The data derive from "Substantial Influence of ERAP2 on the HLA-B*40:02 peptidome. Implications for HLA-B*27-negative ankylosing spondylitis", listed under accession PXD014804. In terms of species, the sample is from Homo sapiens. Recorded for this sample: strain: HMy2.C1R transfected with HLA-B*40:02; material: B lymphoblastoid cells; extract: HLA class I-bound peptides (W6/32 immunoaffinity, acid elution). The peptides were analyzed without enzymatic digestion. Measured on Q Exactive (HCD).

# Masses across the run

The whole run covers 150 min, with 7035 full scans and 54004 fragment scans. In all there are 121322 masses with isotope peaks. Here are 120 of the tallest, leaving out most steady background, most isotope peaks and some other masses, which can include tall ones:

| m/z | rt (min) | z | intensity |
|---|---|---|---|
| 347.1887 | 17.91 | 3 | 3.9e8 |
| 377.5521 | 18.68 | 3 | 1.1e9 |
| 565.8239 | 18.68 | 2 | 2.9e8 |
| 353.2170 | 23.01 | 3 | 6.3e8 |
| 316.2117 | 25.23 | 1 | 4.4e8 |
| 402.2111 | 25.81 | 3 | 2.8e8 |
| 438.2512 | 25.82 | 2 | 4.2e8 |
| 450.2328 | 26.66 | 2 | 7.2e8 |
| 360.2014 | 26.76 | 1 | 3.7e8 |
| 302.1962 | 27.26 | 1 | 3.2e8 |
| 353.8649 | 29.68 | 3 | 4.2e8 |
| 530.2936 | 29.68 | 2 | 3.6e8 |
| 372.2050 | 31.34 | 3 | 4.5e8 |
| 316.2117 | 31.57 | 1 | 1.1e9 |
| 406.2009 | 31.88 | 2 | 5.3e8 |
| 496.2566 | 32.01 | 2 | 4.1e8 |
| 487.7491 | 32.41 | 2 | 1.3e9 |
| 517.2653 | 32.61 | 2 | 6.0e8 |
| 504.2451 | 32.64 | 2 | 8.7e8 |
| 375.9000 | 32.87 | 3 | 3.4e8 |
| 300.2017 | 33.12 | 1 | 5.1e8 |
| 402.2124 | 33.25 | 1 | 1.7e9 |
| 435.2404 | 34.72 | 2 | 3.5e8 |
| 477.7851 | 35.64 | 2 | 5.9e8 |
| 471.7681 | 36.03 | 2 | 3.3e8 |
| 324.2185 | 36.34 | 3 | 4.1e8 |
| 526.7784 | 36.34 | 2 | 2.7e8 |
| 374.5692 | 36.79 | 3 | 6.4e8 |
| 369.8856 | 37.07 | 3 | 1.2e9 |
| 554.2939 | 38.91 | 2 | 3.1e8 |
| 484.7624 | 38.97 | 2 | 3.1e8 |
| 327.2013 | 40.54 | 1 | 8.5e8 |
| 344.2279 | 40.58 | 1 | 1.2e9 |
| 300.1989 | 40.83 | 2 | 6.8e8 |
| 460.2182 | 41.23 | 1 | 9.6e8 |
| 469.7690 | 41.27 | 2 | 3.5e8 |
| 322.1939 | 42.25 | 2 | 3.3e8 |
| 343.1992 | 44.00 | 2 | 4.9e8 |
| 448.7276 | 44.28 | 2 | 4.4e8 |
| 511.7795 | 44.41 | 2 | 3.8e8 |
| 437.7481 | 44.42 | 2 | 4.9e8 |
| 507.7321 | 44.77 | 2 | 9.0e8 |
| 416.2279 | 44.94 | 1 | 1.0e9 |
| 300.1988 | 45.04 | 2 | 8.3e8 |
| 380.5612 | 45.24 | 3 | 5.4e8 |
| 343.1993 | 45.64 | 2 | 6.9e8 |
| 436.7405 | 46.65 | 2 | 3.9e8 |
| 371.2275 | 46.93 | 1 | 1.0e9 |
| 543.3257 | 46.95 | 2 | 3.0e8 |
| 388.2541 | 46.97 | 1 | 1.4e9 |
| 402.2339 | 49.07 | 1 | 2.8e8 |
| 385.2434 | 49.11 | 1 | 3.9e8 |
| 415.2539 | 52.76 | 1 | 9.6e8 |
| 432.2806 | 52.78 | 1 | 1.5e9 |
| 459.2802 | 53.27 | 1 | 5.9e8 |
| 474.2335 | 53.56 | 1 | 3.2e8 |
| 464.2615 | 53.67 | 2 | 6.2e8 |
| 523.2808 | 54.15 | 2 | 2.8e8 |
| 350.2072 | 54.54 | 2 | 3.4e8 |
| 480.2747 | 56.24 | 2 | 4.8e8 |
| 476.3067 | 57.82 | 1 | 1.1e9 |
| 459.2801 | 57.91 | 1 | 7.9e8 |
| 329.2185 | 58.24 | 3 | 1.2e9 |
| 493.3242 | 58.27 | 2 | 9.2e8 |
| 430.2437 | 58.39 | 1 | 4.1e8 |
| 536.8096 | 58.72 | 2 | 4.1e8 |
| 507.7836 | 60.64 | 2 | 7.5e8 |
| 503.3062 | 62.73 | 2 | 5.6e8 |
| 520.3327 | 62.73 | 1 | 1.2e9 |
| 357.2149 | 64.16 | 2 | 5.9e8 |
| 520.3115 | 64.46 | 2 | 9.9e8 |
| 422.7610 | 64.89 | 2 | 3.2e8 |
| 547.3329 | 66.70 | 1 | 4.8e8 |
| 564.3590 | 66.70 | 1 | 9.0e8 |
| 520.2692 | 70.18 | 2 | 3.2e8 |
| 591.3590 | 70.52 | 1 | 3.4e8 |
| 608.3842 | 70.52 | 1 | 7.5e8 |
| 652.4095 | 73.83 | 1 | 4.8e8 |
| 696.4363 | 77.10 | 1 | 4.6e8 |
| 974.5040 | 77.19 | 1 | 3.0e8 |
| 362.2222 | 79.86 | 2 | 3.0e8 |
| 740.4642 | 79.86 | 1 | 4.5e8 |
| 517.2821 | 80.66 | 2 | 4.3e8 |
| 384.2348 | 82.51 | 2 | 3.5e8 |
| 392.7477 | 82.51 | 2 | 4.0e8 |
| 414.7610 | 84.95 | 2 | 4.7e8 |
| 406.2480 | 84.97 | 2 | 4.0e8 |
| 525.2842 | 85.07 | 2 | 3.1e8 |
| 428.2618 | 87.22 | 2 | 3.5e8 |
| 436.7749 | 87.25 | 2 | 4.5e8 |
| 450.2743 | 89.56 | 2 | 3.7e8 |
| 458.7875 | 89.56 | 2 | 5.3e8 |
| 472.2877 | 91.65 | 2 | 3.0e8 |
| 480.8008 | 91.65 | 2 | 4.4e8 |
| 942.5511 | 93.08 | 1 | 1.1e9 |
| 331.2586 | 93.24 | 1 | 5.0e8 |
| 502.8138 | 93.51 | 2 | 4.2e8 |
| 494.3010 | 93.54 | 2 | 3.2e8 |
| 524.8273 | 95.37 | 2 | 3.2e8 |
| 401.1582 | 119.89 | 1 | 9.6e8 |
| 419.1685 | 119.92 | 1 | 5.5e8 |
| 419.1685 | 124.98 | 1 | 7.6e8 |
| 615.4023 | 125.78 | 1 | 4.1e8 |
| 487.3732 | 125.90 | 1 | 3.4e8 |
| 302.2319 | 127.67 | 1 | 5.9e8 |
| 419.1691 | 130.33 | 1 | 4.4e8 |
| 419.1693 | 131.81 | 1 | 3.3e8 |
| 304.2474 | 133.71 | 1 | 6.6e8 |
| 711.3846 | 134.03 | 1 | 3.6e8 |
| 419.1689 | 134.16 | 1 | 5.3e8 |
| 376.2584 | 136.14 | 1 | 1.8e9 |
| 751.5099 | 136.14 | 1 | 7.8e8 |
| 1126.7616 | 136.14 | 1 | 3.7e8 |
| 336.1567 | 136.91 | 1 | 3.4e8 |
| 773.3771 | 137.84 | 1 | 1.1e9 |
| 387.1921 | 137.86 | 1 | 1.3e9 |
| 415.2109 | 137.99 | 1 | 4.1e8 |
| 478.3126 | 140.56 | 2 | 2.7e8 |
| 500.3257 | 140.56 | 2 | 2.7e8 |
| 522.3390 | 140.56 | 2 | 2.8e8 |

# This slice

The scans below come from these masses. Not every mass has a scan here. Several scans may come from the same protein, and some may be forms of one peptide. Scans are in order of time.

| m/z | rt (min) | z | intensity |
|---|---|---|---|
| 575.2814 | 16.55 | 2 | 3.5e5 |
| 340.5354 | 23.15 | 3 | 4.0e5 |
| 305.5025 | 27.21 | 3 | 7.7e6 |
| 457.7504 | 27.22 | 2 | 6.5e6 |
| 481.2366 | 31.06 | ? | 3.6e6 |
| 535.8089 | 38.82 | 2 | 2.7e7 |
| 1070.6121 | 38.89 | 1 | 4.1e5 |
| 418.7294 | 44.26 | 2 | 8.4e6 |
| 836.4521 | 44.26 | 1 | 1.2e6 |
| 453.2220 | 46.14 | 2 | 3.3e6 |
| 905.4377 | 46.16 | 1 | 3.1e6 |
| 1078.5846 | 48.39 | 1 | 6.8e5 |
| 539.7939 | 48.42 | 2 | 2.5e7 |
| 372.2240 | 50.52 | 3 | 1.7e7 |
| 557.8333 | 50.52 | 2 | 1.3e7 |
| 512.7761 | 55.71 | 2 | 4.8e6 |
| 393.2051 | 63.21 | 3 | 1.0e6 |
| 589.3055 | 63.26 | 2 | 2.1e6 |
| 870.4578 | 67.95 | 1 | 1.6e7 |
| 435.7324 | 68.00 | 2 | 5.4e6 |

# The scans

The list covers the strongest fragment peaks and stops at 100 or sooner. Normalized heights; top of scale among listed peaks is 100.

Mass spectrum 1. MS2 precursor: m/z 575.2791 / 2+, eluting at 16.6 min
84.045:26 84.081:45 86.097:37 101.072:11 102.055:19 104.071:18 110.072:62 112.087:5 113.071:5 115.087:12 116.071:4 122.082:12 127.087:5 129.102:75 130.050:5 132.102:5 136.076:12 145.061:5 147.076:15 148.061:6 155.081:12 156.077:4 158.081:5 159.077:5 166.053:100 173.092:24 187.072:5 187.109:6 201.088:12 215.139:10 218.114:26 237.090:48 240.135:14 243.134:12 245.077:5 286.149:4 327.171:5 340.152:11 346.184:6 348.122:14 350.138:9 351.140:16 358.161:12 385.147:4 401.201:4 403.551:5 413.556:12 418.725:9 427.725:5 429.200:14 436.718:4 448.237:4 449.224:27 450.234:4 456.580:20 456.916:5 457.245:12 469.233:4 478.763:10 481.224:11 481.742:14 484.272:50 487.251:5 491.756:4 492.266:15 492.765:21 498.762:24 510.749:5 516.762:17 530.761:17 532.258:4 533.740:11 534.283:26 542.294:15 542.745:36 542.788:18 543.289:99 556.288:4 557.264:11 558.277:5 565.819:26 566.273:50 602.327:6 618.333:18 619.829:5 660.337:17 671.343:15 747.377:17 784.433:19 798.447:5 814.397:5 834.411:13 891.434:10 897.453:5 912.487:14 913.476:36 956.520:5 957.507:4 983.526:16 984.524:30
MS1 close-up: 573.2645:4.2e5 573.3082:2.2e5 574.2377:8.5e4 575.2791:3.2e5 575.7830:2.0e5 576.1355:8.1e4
Best hit: REQKEIEAM[Oxidation]
P(correct): 90%
Matched peaks: y1 (166.053) | prec-H2O²⁺ (566.273) | y2 (237.090) | K-NH3 immonium (84.081) | L/I immonium (86.097) | b7 (913.476) | b8 (984.524) | E-H2O immonium (84.045) | y2-CH4SO (173.092) | b8²⁺ (492.765) | E immonium (102.055) | b6 (784.433) | b5 (671.343) | b4 (542.294) | y3-H2O (348.122) | b7²⁺ (457.245) | Q immonium (101.072) | a8 (956.520) | R-NH3 immonium (112.087) | b5-H2O²⁺ (327.171) | b7-H2O²⁺ (448.237) | b2 (286.149)
Another precursor seems to contribute: KEIREAANAM[Oxidation] (2+, m/z 574.79): b7 (798.447) | y8 (891.434) | b8 (912.487) | b9 (983.526)

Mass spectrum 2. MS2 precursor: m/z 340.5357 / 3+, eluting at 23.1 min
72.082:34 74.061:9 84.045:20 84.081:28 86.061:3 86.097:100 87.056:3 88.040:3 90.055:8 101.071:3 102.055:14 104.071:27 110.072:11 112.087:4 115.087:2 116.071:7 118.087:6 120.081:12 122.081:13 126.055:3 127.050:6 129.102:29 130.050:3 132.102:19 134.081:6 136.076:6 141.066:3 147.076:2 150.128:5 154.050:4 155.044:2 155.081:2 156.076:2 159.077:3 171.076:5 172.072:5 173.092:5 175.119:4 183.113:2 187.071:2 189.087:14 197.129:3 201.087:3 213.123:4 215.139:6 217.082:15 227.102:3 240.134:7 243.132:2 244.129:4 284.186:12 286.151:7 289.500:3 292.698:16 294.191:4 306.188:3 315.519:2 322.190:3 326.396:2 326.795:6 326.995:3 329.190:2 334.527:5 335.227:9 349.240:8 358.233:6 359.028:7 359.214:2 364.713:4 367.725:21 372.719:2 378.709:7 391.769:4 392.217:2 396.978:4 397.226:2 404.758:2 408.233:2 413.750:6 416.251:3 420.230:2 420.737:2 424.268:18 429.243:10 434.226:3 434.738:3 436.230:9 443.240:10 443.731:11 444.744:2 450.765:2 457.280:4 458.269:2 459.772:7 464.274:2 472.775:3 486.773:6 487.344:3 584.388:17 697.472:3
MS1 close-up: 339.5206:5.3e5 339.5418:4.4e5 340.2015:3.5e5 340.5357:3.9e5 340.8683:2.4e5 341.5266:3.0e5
Best hit: unknown

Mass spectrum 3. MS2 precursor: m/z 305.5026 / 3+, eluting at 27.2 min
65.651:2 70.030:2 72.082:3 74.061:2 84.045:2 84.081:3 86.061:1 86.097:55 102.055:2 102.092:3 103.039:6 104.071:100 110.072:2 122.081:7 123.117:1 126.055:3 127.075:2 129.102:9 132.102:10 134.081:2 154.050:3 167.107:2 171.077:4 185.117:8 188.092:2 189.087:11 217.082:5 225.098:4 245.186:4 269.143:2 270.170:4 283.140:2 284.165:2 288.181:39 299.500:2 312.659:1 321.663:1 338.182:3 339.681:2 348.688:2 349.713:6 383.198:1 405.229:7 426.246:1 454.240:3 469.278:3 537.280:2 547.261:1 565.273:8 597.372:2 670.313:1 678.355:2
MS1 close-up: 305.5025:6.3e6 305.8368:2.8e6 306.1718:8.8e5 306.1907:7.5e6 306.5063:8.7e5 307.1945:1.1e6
Best hit: SETKSHLL
P(correct): 99%
Matched peaks: L/I immonium (86.097) | a2 (189.087) | y1 (132.102) | y7-H2O²⁺ (405.229) | y6²⁺ (349.713) | b2 (217.082) | y2 (245.186) | y4 (469.278) | K-NH3 immonium (84.081) | int. TKSH (454.240) | int. SHL (338.182) | E immonium (102.055) | T immonium (74.061) | prec-H2O³⁺ (299.500) | H immonium (110.072) | y5 (597.372) | E-H2O immonium (84.045) | b6 (670.313) | b7-H2O²⁺ (383.198)

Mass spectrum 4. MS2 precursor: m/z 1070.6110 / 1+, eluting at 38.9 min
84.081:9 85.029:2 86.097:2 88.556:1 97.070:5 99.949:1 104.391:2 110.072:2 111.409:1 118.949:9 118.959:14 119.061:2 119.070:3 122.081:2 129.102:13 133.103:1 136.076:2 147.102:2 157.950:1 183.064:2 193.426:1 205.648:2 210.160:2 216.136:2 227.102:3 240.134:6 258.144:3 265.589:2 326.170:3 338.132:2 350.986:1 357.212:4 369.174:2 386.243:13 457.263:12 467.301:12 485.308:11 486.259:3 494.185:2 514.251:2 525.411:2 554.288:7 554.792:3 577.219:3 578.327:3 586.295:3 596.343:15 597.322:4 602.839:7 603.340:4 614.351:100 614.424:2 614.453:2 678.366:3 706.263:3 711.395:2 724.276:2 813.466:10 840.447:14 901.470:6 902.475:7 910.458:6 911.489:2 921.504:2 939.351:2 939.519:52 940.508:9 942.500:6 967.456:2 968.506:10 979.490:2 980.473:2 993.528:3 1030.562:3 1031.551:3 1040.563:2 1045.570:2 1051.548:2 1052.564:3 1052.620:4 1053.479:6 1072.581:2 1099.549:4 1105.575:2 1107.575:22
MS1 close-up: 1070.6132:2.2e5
Best hit: KEKVEPEVL
P(correct): 99%
Matched peaks: b5 (614.351) | b8 (939.519) | b5-H2O (596.343) | b7 (840.447) | b3 (386.243) | y4 (457.263) | b4-H2O (467.301) | b4 (485.308) | y7 (813.466) | K-NH3 immonium (84.081) | y8 (942.500) | int. EKV (357.212) | b5-NH3 (597.322) | prec-H2O (1052.620) | int. VEP (326.170) | b2 (258.144) | int. EP (227.102) | L/I immonium (86.097) | b8-H2O (921.504) | b6 (711.395)

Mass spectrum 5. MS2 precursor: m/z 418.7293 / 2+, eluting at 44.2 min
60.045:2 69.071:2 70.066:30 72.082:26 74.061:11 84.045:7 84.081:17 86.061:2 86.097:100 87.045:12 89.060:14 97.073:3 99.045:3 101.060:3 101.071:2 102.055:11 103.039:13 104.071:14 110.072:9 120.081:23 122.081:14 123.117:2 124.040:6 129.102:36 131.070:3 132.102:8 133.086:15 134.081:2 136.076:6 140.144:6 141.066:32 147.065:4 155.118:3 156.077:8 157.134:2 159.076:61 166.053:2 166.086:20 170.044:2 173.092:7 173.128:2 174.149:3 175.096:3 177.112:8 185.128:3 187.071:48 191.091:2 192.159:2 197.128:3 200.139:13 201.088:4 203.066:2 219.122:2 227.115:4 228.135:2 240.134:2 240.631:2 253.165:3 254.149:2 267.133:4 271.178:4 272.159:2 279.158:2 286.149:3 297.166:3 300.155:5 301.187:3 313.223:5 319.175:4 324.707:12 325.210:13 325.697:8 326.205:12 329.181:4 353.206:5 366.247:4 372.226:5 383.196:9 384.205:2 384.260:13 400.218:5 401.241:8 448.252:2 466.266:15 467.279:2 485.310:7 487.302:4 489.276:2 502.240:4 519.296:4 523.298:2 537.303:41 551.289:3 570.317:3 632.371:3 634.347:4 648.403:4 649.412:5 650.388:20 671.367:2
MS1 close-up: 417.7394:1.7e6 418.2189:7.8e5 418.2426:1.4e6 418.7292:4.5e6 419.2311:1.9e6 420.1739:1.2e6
Best hit: GEIAKATF
P(correct): 99%
Matched peaks: L/I immonium (86.097) | a2 (159.076) | b2 (187.071) | y5 (537.303) | F immonium (120.081) | y6 (650.388) | y1 (166.086) | K-NH3 immonium (84.081) | y4 (466.266) | int. IAKA (384.260) | E immonium (102.055) | T immonium (74.061) | y6²⁺ (325.697) | E-H2O immonium (84.045) | int. IAK (313.223) | b3 (300.155) | int. AKAT (372.226) | int. AKA (271.178) | y5-H2O (519.296) | y2 (267.133) | y6-H2O (632.371) | int. KAT (301.187) | y4-H2O (448.252) | b7 (671.367) | a3 (272.159)

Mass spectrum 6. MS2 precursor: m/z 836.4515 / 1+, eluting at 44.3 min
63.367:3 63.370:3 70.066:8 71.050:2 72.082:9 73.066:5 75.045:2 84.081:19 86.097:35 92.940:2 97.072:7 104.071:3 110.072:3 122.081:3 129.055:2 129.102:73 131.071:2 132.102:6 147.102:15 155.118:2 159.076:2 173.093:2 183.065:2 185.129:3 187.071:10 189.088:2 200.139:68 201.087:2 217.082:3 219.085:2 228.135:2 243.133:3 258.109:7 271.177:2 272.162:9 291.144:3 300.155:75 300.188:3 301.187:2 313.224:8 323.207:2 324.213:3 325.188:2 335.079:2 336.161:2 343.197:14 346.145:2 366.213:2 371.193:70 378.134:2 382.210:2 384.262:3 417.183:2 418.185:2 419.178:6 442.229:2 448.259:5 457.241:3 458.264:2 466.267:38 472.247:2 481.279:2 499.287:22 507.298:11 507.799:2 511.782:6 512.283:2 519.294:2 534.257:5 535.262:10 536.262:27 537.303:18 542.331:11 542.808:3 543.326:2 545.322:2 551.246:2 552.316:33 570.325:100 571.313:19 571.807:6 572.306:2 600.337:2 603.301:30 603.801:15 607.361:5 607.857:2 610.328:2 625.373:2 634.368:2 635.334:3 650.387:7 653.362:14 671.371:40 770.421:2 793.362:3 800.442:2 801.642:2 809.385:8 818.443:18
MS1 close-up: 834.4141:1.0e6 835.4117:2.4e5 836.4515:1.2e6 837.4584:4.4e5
Same neutral mass as scan 5, in a different charge state and at about the same time. Recurring here: scan 5's b2, b3, b7, y4, y5 and y6.
Best hit: GEIAKATF
P(correct): 99%
Matched peaks: b6 (570.325) | b3 (300.155) | b4 (371.193) | int. AK (200.139) | b7 (671.371) | y4 (466.267) | L/I immonium (86.097) | b6-H2O (552.316) | b5 (499.287) | K-NH3 immonium (84.081) | y5 (537.303) | prec-H2O (818.443) | b7-H2O (653.362) | a4 (343.197) | a6 (542.331) | b2 (187.071) | a3 (272.162) | int. IAK (313.224) | y6 (650.387) | y4-H2O (448.259) | int. IA (185.129) | int. EI (243.133) | int. IAKA (384.262) | y5-H2O (519.294) | int. AT (173.093) | a2 (159.076) | int. AKA (271.177) | b5-H2O (481.279) | int. KAT (301.187)

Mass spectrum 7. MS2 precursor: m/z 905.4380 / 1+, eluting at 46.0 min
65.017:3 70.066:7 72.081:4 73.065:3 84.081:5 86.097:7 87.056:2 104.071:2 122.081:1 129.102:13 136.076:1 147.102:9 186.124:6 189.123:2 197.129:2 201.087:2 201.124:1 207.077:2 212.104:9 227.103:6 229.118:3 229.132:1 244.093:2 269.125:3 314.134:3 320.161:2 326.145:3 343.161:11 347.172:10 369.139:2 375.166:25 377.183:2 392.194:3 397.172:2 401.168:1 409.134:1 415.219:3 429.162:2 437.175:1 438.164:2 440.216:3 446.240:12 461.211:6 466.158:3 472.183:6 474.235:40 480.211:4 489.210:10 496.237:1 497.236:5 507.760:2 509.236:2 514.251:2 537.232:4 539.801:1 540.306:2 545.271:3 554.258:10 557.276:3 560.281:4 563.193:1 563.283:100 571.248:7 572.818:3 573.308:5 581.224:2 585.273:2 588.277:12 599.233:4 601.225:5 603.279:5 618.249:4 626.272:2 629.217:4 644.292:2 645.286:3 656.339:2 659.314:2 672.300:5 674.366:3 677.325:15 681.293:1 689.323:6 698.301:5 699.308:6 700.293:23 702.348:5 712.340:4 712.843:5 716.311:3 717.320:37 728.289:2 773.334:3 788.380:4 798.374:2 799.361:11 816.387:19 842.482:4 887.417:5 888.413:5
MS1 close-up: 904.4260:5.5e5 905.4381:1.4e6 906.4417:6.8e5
Best hit: VENPGGYVA
P(correct): 99%
Matched peaks: y6 (563.283) | int. PGGYV (474.235) | b7 (717.320) | int. PGGY (375.166) | b7-NH3 (700.293) | b8 (816.387) | y7 (677.325) | b8-NH3 (799.361) | b3 (343.161) | b6 (554.258) | int. NP (212.104) | P immonium (70.066) | b7-H2O (699.308) | a7 (689.323) | prec-NH3 (888.413) | b5 (497.236) | V immonium (72.081) | b6-NH3 (537.232) | b5-NH3 (480.211) | int. NPG (269.125) | int. NPGG (326.145) | b4 (440.216) | b2 (229.118) | int. GYV (320.161) | int. GGYV (377.183) | N immonium (87.056) | b8-H2O (798.374) | y2 (189.123) | int. EN (244.093) | Y immonium (136.076) | a2 (201.124)

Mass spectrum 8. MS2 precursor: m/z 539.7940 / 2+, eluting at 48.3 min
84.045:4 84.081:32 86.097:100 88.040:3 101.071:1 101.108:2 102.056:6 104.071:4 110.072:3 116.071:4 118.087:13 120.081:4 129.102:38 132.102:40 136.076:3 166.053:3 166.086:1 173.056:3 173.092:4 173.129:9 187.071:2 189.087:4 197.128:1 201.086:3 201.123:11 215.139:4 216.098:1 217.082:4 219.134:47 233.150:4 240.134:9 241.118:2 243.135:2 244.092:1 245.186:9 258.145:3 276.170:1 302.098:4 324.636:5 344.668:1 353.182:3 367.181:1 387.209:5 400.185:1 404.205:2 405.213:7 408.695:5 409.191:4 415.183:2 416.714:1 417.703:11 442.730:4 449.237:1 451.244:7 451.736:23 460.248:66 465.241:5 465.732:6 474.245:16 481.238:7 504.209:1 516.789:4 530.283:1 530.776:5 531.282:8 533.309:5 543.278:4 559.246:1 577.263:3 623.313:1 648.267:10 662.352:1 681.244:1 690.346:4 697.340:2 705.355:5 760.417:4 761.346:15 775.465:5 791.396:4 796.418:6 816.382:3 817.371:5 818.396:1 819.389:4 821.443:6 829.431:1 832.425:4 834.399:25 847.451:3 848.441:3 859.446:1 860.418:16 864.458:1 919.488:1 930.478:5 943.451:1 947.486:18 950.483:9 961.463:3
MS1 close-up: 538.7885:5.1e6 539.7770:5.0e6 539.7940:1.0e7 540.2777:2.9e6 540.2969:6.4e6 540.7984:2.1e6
Best hit: KEFKGDEIL
P(correct): 99%
Matched peaks: L/I immonium (86.097) | y1 (132.102) | K-NH3 immonium (84.081) | b7 (834.399) | b8 (947.486) | b8²⁺ (474.245) | b7²⁺ (417.703) | y2 (245.186) | b2-H2O (240.134) | y8 (950.483) | prec-NH3²⁺ (531.282) | b3 (405.213) | y7 (821.443) | E immonium (102.056) | b8-NH3²⁺ (465.732) | b6 (705.355) | b8-H2O²⁺ (465.241) | b7-NH3 (817.371) | b4 (533.309) | b7-H2O²⁺ (408.695) | int. EI-CO (215.139) | F immonium (120.081) | b7-NH3²⁺ (409.191) | E-H2O immonium (84.045) | int. GDE (302.098) | b6²⁺ (353.182) | b7-H2O (816.382) | int. GD (173.056) | D immonium (88.040) | b2 (258.145) | int. EI (243.135) | int. GDEI (415.183) | a1 (101.108) | b2-NH3 (241.118) | a8 (919.488) | b6-NH3²⁺ (344.668) | int. FK (276.170)

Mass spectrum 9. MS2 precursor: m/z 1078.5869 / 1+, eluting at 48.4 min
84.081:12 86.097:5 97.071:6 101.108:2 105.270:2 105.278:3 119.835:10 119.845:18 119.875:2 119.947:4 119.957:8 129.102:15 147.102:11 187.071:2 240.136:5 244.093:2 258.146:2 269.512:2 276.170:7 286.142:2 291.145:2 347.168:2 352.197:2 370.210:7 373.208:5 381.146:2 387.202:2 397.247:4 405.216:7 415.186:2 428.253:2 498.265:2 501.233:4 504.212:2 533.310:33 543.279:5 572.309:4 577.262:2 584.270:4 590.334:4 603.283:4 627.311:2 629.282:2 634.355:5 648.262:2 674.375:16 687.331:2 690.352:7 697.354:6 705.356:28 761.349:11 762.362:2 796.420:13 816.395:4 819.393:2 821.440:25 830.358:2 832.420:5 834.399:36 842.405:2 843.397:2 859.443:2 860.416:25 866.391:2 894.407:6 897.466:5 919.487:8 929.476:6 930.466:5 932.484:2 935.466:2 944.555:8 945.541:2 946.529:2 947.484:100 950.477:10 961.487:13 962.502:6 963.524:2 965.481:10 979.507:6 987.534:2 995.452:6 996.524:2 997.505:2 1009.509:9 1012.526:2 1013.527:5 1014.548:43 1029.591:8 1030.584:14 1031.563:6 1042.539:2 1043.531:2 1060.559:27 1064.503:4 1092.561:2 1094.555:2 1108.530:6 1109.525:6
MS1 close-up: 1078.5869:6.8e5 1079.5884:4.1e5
Same neutral mass as scan 8, in a different charge state and at about the same time. The peaks in common include scan 8's b2, b3, b4, b6, b7, b8, y7 and y8.
Best hit: KEFKGDEIL
P(correct): 90%
Matched peaks: b8 (947.484) | b7 (834.399) | b4 (533.310) | b6 (705.356) | prec-H2O (1060.559) | y7 (821.440) | y6 (674.375) | K-NH3 immonium (84.081) | y8 (950.477) | a8 (919.487) | int. FK (276.170) | b3 (405.216) | b8-H2O (929.476) | b8-NH3 (930.466) | L/I immonium (86.097) | b5 (590.334) | b7-H2O (816.395) | y8-H2O (932.484) | b2 (258.146) | int. GDEI (415.186) | a1 (101.108)

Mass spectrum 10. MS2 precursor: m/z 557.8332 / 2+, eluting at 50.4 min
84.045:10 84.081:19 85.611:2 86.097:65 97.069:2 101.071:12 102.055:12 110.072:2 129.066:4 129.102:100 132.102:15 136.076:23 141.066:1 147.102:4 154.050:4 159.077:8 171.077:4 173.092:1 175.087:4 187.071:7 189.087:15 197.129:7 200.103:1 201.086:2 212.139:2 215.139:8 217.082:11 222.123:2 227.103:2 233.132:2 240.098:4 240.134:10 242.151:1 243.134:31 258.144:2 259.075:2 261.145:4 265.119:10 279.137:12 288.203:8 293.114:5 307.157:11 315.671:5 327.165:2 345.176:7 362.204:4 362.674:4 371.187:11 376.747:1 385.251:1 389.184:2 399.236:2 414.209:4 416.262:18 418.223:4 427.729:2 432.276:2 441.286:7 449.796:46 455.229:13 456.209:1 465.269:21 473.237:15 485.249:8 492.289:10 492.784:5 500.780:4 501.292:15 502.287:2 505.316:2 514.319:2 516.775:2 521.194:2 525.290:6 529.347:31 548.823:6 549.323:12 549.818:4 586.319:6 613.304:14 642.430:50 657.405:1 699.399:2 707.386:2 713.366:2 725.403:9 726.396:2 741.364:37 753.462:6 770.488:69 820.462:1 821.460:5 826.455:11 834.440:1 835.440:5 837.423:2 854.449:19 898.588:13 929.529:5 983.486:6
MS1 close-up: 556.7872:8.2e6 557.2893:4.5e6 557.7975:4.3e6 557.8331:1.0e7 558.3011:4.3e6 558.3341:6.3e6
Best hit: SEKQLIQRL
P(correct): 99%
Matched peaks: y6 (770.488) | L/I immonium (86.097) | y5 (642.430) | y7²⁺ (449.796) | y4 (529.347) | K-NH3 immonium (84.081) | y3 (416.262) | b4 (473.237) | a2 (189.087) | y1 (132.102) | y7 (898.588) | b4-H2O (455.229) | E immonium (102.055) | Q immonium (101.071) | prec-NH3²⁺ (549.323) | b2 (217.082) | int. EK-H2O (240.134) | b8²⁺ (492.289) | E-H2O immonium (84.045) | y2 (288.203) | b3 (345.176) | y7-NH3²⁺ (441.286) | b5 (586.319) | y6-NH3 (753.462) | prec-H2O²⁺ (548.823) | b3-H2O (327.165) | y8²⁺ (514.319) | y8-H2O²⁺ (505.316) | b6 (699.399) | y3-NH3 (399.236) | int. EK (258.144) | int. QL (242.151) | b4-NH3 (456.209)

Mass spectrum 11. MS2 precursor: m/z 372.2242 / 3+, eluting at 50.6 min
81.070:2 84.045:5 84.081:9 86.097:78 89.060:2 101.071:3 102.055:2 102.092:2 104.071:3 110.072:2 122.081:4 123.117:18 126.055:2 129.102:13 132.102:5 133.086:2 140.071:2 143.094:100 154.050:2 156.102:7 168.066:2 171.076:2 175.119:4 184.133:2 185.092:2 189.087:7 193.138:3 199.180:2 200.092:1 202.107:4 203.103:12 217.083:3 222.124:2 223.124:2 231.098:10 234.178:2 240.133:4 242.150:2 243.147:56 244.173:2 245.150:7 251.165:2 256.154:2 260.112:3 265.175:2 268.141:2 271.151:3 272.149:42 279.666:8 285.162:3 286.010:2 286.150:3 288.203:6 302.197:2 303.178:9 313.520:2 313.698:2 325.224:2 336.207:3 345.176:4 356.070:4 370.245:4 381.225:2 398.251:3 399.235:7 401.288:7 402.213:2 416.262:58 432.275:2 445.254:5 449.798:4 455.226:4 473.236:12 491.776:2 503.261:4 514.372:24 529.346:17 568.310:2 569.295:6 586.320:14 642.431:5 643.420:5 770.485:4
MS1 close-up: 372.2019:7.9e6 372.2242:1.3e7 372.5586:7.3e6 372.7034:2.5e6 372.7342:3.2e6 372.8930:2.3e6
The same neutral mass as scan 10, at another charge and at about the same time. Shared peaks include scan 10's b5, y1, y2, y3, y4, y5, y6 and y7²⁺.
Best hit: SEKQLIQRL
P(correct): 99%
Matched peaks: L/I immonium (86.097) | y3 (416.262) | y4 (529.346) | b5 (586.320) | b4 (473.236) | K-NH3 immonium (84.081) | a2 (189.087) | y3-NH3 (399.235) | b5-NH3 (569.295) | y2 (288.203) | y1 (132.102) | y5 (642.431) | E-H2O immonium (84.045) | y7²⁺ (449.798) | b4-H2O (455.226) | b3 (345.176) | int. KQL (370.245) | y6 (770.485) | b2 (217.083) | Q immonium (101.071) | y3-H2O (398.251) | b5-H2O (568.310) | E immonium (102.055) | y4²⁺ (265.175)

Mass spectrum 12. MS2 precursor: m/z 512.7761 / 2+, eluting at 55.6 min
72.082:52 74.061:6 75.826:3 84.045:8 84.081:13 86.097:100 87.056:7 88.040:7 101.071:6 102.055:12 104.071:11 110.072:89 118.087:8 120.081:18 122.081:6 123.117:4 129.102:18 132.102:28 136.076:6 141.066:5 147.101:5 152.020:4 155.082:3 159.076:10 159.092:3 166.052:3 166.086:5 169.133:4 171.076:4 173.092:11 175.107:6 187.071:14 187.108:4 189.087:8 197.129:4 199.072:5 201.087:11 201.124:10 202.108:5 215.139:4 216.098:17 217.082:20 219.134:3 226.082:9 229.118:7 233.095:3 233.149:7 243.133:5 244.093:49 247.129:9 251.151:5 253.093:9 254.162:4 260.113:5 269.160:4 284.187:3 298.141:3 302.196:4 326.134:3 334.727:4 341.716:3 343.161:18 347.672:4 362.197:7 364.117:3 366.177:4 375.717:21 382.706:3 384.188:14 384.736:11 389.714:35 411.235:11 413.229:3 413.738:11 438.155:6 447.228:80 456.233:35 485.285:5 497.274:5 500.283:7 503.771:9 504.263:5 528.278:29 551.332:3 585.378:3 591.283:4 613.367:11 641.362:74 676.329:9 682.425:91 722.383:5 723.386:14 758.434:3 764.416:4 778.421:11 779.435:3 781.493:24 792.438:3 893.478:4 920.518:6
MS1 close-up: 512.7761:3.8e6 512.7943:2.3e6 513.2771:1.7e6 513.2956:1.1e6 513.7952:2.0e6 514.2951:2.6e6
Best hit: RELELHDL
P(correct): 55%
Alternatives: IDKNGIHDL (40%)
Matched peaks (first sequence): L/I immonium (86.097) | H immonium (110.072) | b7²⁺ (447.228) | b5 (641.362) | b6²⁺ (389.714) | b4 (528.278) | y1 (132.102) | y3 (384.188) | E immonium (102.055) | a5 (613.367) | b6 (778.421) | prec-H2O²⁺ (503.771) | y2 (247.129) | E-H2O immonium (84.045) | a4 (500.283) | y2-H2O (229.118) | D immonium (88.040) | prec-NH3²⁺ (504.263) | y4 (497.274) | y3-H2O (366.177)
Another precursor seems to contribute: NEVPRPVTL (2+, m/z 512.79): y2 (233.149) | b2 (244.093) | b3 (343.161) | y6 (682.425) | y7 (781.493) | b7 (792.438) | b8 (893.478)

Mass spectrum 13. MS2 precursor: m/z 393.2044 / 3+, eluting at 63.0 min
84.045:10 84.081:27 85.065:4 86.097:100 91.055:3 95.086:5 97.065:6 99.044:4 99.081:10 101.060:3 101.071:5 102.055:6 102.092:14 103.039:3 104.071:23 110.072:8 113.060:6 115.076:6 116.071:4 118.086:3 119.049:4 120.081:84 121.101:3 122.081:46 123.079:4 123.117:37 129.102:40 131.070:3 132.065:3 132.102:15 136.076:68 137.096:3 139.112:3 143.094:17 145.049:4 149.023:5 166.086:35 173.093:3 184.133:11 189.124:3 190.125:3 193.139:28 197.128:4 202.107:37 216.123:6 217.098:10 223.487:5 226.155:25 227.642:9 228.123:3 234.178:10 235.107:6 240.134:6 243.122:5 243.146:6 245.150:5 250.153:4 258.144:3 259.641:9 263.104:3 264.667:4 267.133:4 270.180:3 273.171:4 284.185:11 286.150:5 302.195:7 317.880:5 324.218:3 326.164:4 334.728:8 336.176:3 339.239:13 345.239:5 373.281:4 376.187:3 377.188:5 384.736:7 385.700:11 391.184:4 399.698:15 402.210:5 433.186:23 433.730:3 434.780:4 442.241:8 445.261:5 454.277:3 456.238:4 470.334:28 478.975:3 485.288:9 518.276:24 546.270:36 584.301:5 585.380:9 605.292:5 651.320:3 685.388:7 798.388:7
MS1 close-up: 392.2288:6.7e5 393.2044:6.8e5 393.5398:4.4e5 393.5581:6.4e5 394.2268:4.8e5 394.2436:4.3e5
Best hit: KEHQQFITF
P(correct): 99%
Matched peaks: L/I immonium (86.097) | F immonium (120.081) | y1 (166.086) | K-NH3 immonium (84.081) | b6²⁺ (399.698) | E-H2O immonium (84.045) | H immonium (110.072) | b6 (798.388) | b2-H2O (240.134) | E immonium (102.055) | Q immonium (101.071) | b3-H2O (377.188) | b5²⁺ (326.164) | b7²⁺ (456.238) | y2 (267.133) | b6-NH3²⁺ (391.184) | b5 (651.320) | b2 (258.144)
Another precursor seems to contribute: REM[Oxidation]IYPKLL (3+, m/z 393.56): y1 (132.102) | b2 (286.150) | y3 (373.281) | b3 (433.186) | y4 (470.334) | b4 (546.270)

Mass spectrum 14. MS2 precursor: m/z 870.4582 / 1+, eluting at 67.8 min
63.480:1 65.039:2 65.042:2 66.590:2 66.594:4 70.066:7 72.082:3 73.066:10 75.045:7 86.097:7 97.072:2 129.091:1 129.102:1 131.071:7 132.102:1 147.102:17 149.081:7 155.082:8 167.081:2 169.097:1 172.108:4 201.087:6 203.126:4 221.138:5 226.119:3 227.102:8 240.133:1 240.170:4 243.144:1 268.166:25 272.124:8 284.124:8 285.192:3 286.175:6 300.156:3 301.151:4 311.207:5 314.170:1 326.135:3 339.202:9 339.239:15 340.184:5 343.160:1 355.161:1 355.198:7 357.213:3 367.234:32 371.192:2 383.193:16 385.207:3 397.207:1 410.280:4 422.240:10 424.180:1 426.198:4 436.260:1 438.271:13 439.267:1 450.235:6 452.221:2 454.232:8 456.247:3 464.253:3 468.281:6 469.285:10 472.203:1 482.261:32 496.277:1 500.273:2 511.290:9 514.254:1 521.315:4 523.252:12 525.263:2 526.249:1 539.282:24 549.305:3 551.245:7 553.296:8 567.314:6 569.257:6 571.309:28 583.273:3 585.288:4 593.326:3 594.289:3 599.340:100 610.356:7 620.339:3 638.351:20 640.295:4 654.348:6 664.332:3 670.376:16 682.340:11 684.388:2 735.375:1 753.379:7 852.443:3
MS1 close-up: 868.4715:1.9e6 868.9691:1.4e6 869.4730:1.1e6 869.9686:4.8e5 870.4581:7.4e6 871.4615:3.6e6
Best hit: AEAPGLVDV
P(correct): 99%
Matched peaks: y6 (599.340) | int. PGLV (367.234) | int. PGLVD (482.261) | int. PGL (268.166) | b6 (539.282) | b7 (638.351) | y7 (670.376) | int. APGL (339.202) | a6 (511.290) | b3 (272.124) | P immonium (70.066) | L/I immonium (86.097) | a7 (610.356) | b8 (753.379) | b2 (201.087) | b5 (426.198) | V immonium (72.082) | int. GLVD (385.207) | prec-H2O (852.443) | b7-H2O (620.339) | int. APG (226.119) | int. EAPG (355.161) | y3-H2O (314.170)

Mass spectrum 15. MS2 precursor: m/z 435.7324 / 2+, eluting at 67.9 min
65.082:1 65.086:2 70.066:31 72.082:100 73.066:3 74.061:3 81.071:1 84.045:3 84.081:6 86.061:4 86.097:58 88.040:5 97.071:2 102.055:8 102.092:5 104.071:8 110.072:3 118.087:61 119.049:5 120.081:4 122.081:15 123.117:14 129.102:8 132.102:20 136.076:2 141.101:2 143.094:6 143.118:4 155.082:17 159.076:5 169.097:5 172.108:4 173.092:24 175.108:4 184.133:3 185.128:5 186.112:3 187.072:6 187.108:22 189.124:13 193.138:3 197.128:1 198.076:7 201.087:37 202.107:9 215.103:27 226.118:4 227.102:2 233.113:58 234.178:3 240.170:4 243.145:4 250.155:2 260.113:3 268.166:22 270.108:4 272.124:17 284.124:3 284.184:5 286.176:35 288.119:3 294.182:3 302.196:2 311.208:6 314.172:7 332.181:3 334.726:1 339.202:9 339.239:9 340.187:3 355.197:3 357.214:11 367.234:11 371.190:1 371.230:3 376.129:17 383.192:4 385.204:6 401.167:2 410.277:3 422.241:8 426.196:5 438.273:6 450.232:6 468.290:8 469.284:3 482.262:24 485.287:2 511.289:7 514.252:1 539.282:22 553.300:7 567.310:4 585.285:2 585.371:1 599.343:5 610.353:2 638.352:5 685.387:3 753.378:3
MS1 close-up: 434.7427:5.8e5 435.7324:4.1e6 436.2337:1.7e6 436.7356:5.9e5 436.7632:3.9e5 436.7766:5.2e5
The same neutral mass as scan 14, at another charge and at about the same time. The peaks in common include that scan's b2, b3, b5, b6, b7, b8 and y6.
Best hit: AEAPGLVDV
P(correct): 99%
Matched peaks: V immonium (72.082) | y1 (118.087) | y2 (233.113) | L/I immonium (86.097) | b2 (201.087) | P immonium (70.066) | y2-H2O (215.103) | a2 (173.092) | int. PGLVD (482.262) | int. PGL (268.166) | b6 (539.282) | int. PG (155.082) | b3 (272.124) | int. PGLV (367.234) | int. APGL (339.202) | E immonium (102.055) | a6 (511.289) | y3-H2O (314.172) | int. AP (169.097) | b7 (638.352) | D immonium (88.040) | b5 (426.196) | y6 (599.343) | int. APG (226.118) | b8 (753.378) | y3 (332.181) | E-H2O immonium (84.045) | int. AP-CO (141.101) | a7 (610.353)

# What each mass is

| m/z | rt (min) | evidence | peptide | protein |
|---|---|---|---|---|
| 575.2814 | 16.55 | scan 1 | REQKEIEAM[Oxidation] | KDM5A |
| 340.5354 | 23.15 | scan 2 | unknown | - |
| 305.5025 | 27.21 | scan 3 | SETKSHLL | BPTF |
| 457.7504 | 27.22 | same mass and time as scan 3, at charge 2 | SETKSHLL | BPTF |
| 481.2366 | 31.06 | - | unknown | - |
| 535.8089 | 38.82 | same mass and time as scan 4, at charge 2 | KEKVEPEVL | KDM5A |
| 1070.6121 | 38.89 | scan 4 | KEKVEPEVL | KDM5A |
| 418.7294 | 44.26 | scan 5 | GEIAKATF | CLINT1 |
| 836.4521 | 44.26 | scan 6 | GEIAKATF | CLINT1 |
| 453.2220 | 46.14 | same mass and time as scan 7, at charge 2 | VENPGGYVA | TFRC |
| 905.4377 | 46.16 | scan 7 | VENPGGYVA | TFRC |
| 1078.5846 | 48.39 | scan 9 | KEFKGDEIL | PPIL2 |
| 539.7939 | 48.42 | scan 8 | KEFKGDEIL | PPIL2 |
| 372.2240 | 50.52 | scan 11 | SEKQLIQRL | GAPVD1 |
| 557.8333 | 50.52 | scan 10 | SEKQLIQRL | GAPVD1 |
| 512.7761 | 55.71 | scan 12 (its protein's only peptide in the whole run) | RELELHDL (uncertain) | EXO5, if the peptide is right (rests on one peptide) |
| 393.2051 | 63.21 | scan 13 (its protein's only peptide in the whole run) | KEHQQFITF | GPAM (rests on one peptide) |
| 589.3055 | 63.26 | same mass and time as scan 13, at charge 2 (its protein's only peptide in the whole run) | KEHQQFITF | GPAM (rests on one peptide) |
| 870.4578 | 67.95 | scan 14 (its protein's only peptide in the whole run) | AEAPGLVDV | NUDT22 (rests on one peptide) |
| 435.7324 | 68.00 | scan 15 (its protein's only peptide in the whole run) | AEAPGLVDV | NUDT22 (rests on one peptide) |

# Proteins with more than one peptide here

- Scans 1 and 4: 2 peptides of Lysine-specific demethylase 5A (KDM5A, P29375). These scans cover residues 189-197 and 1133-1141 of its 1690 residues.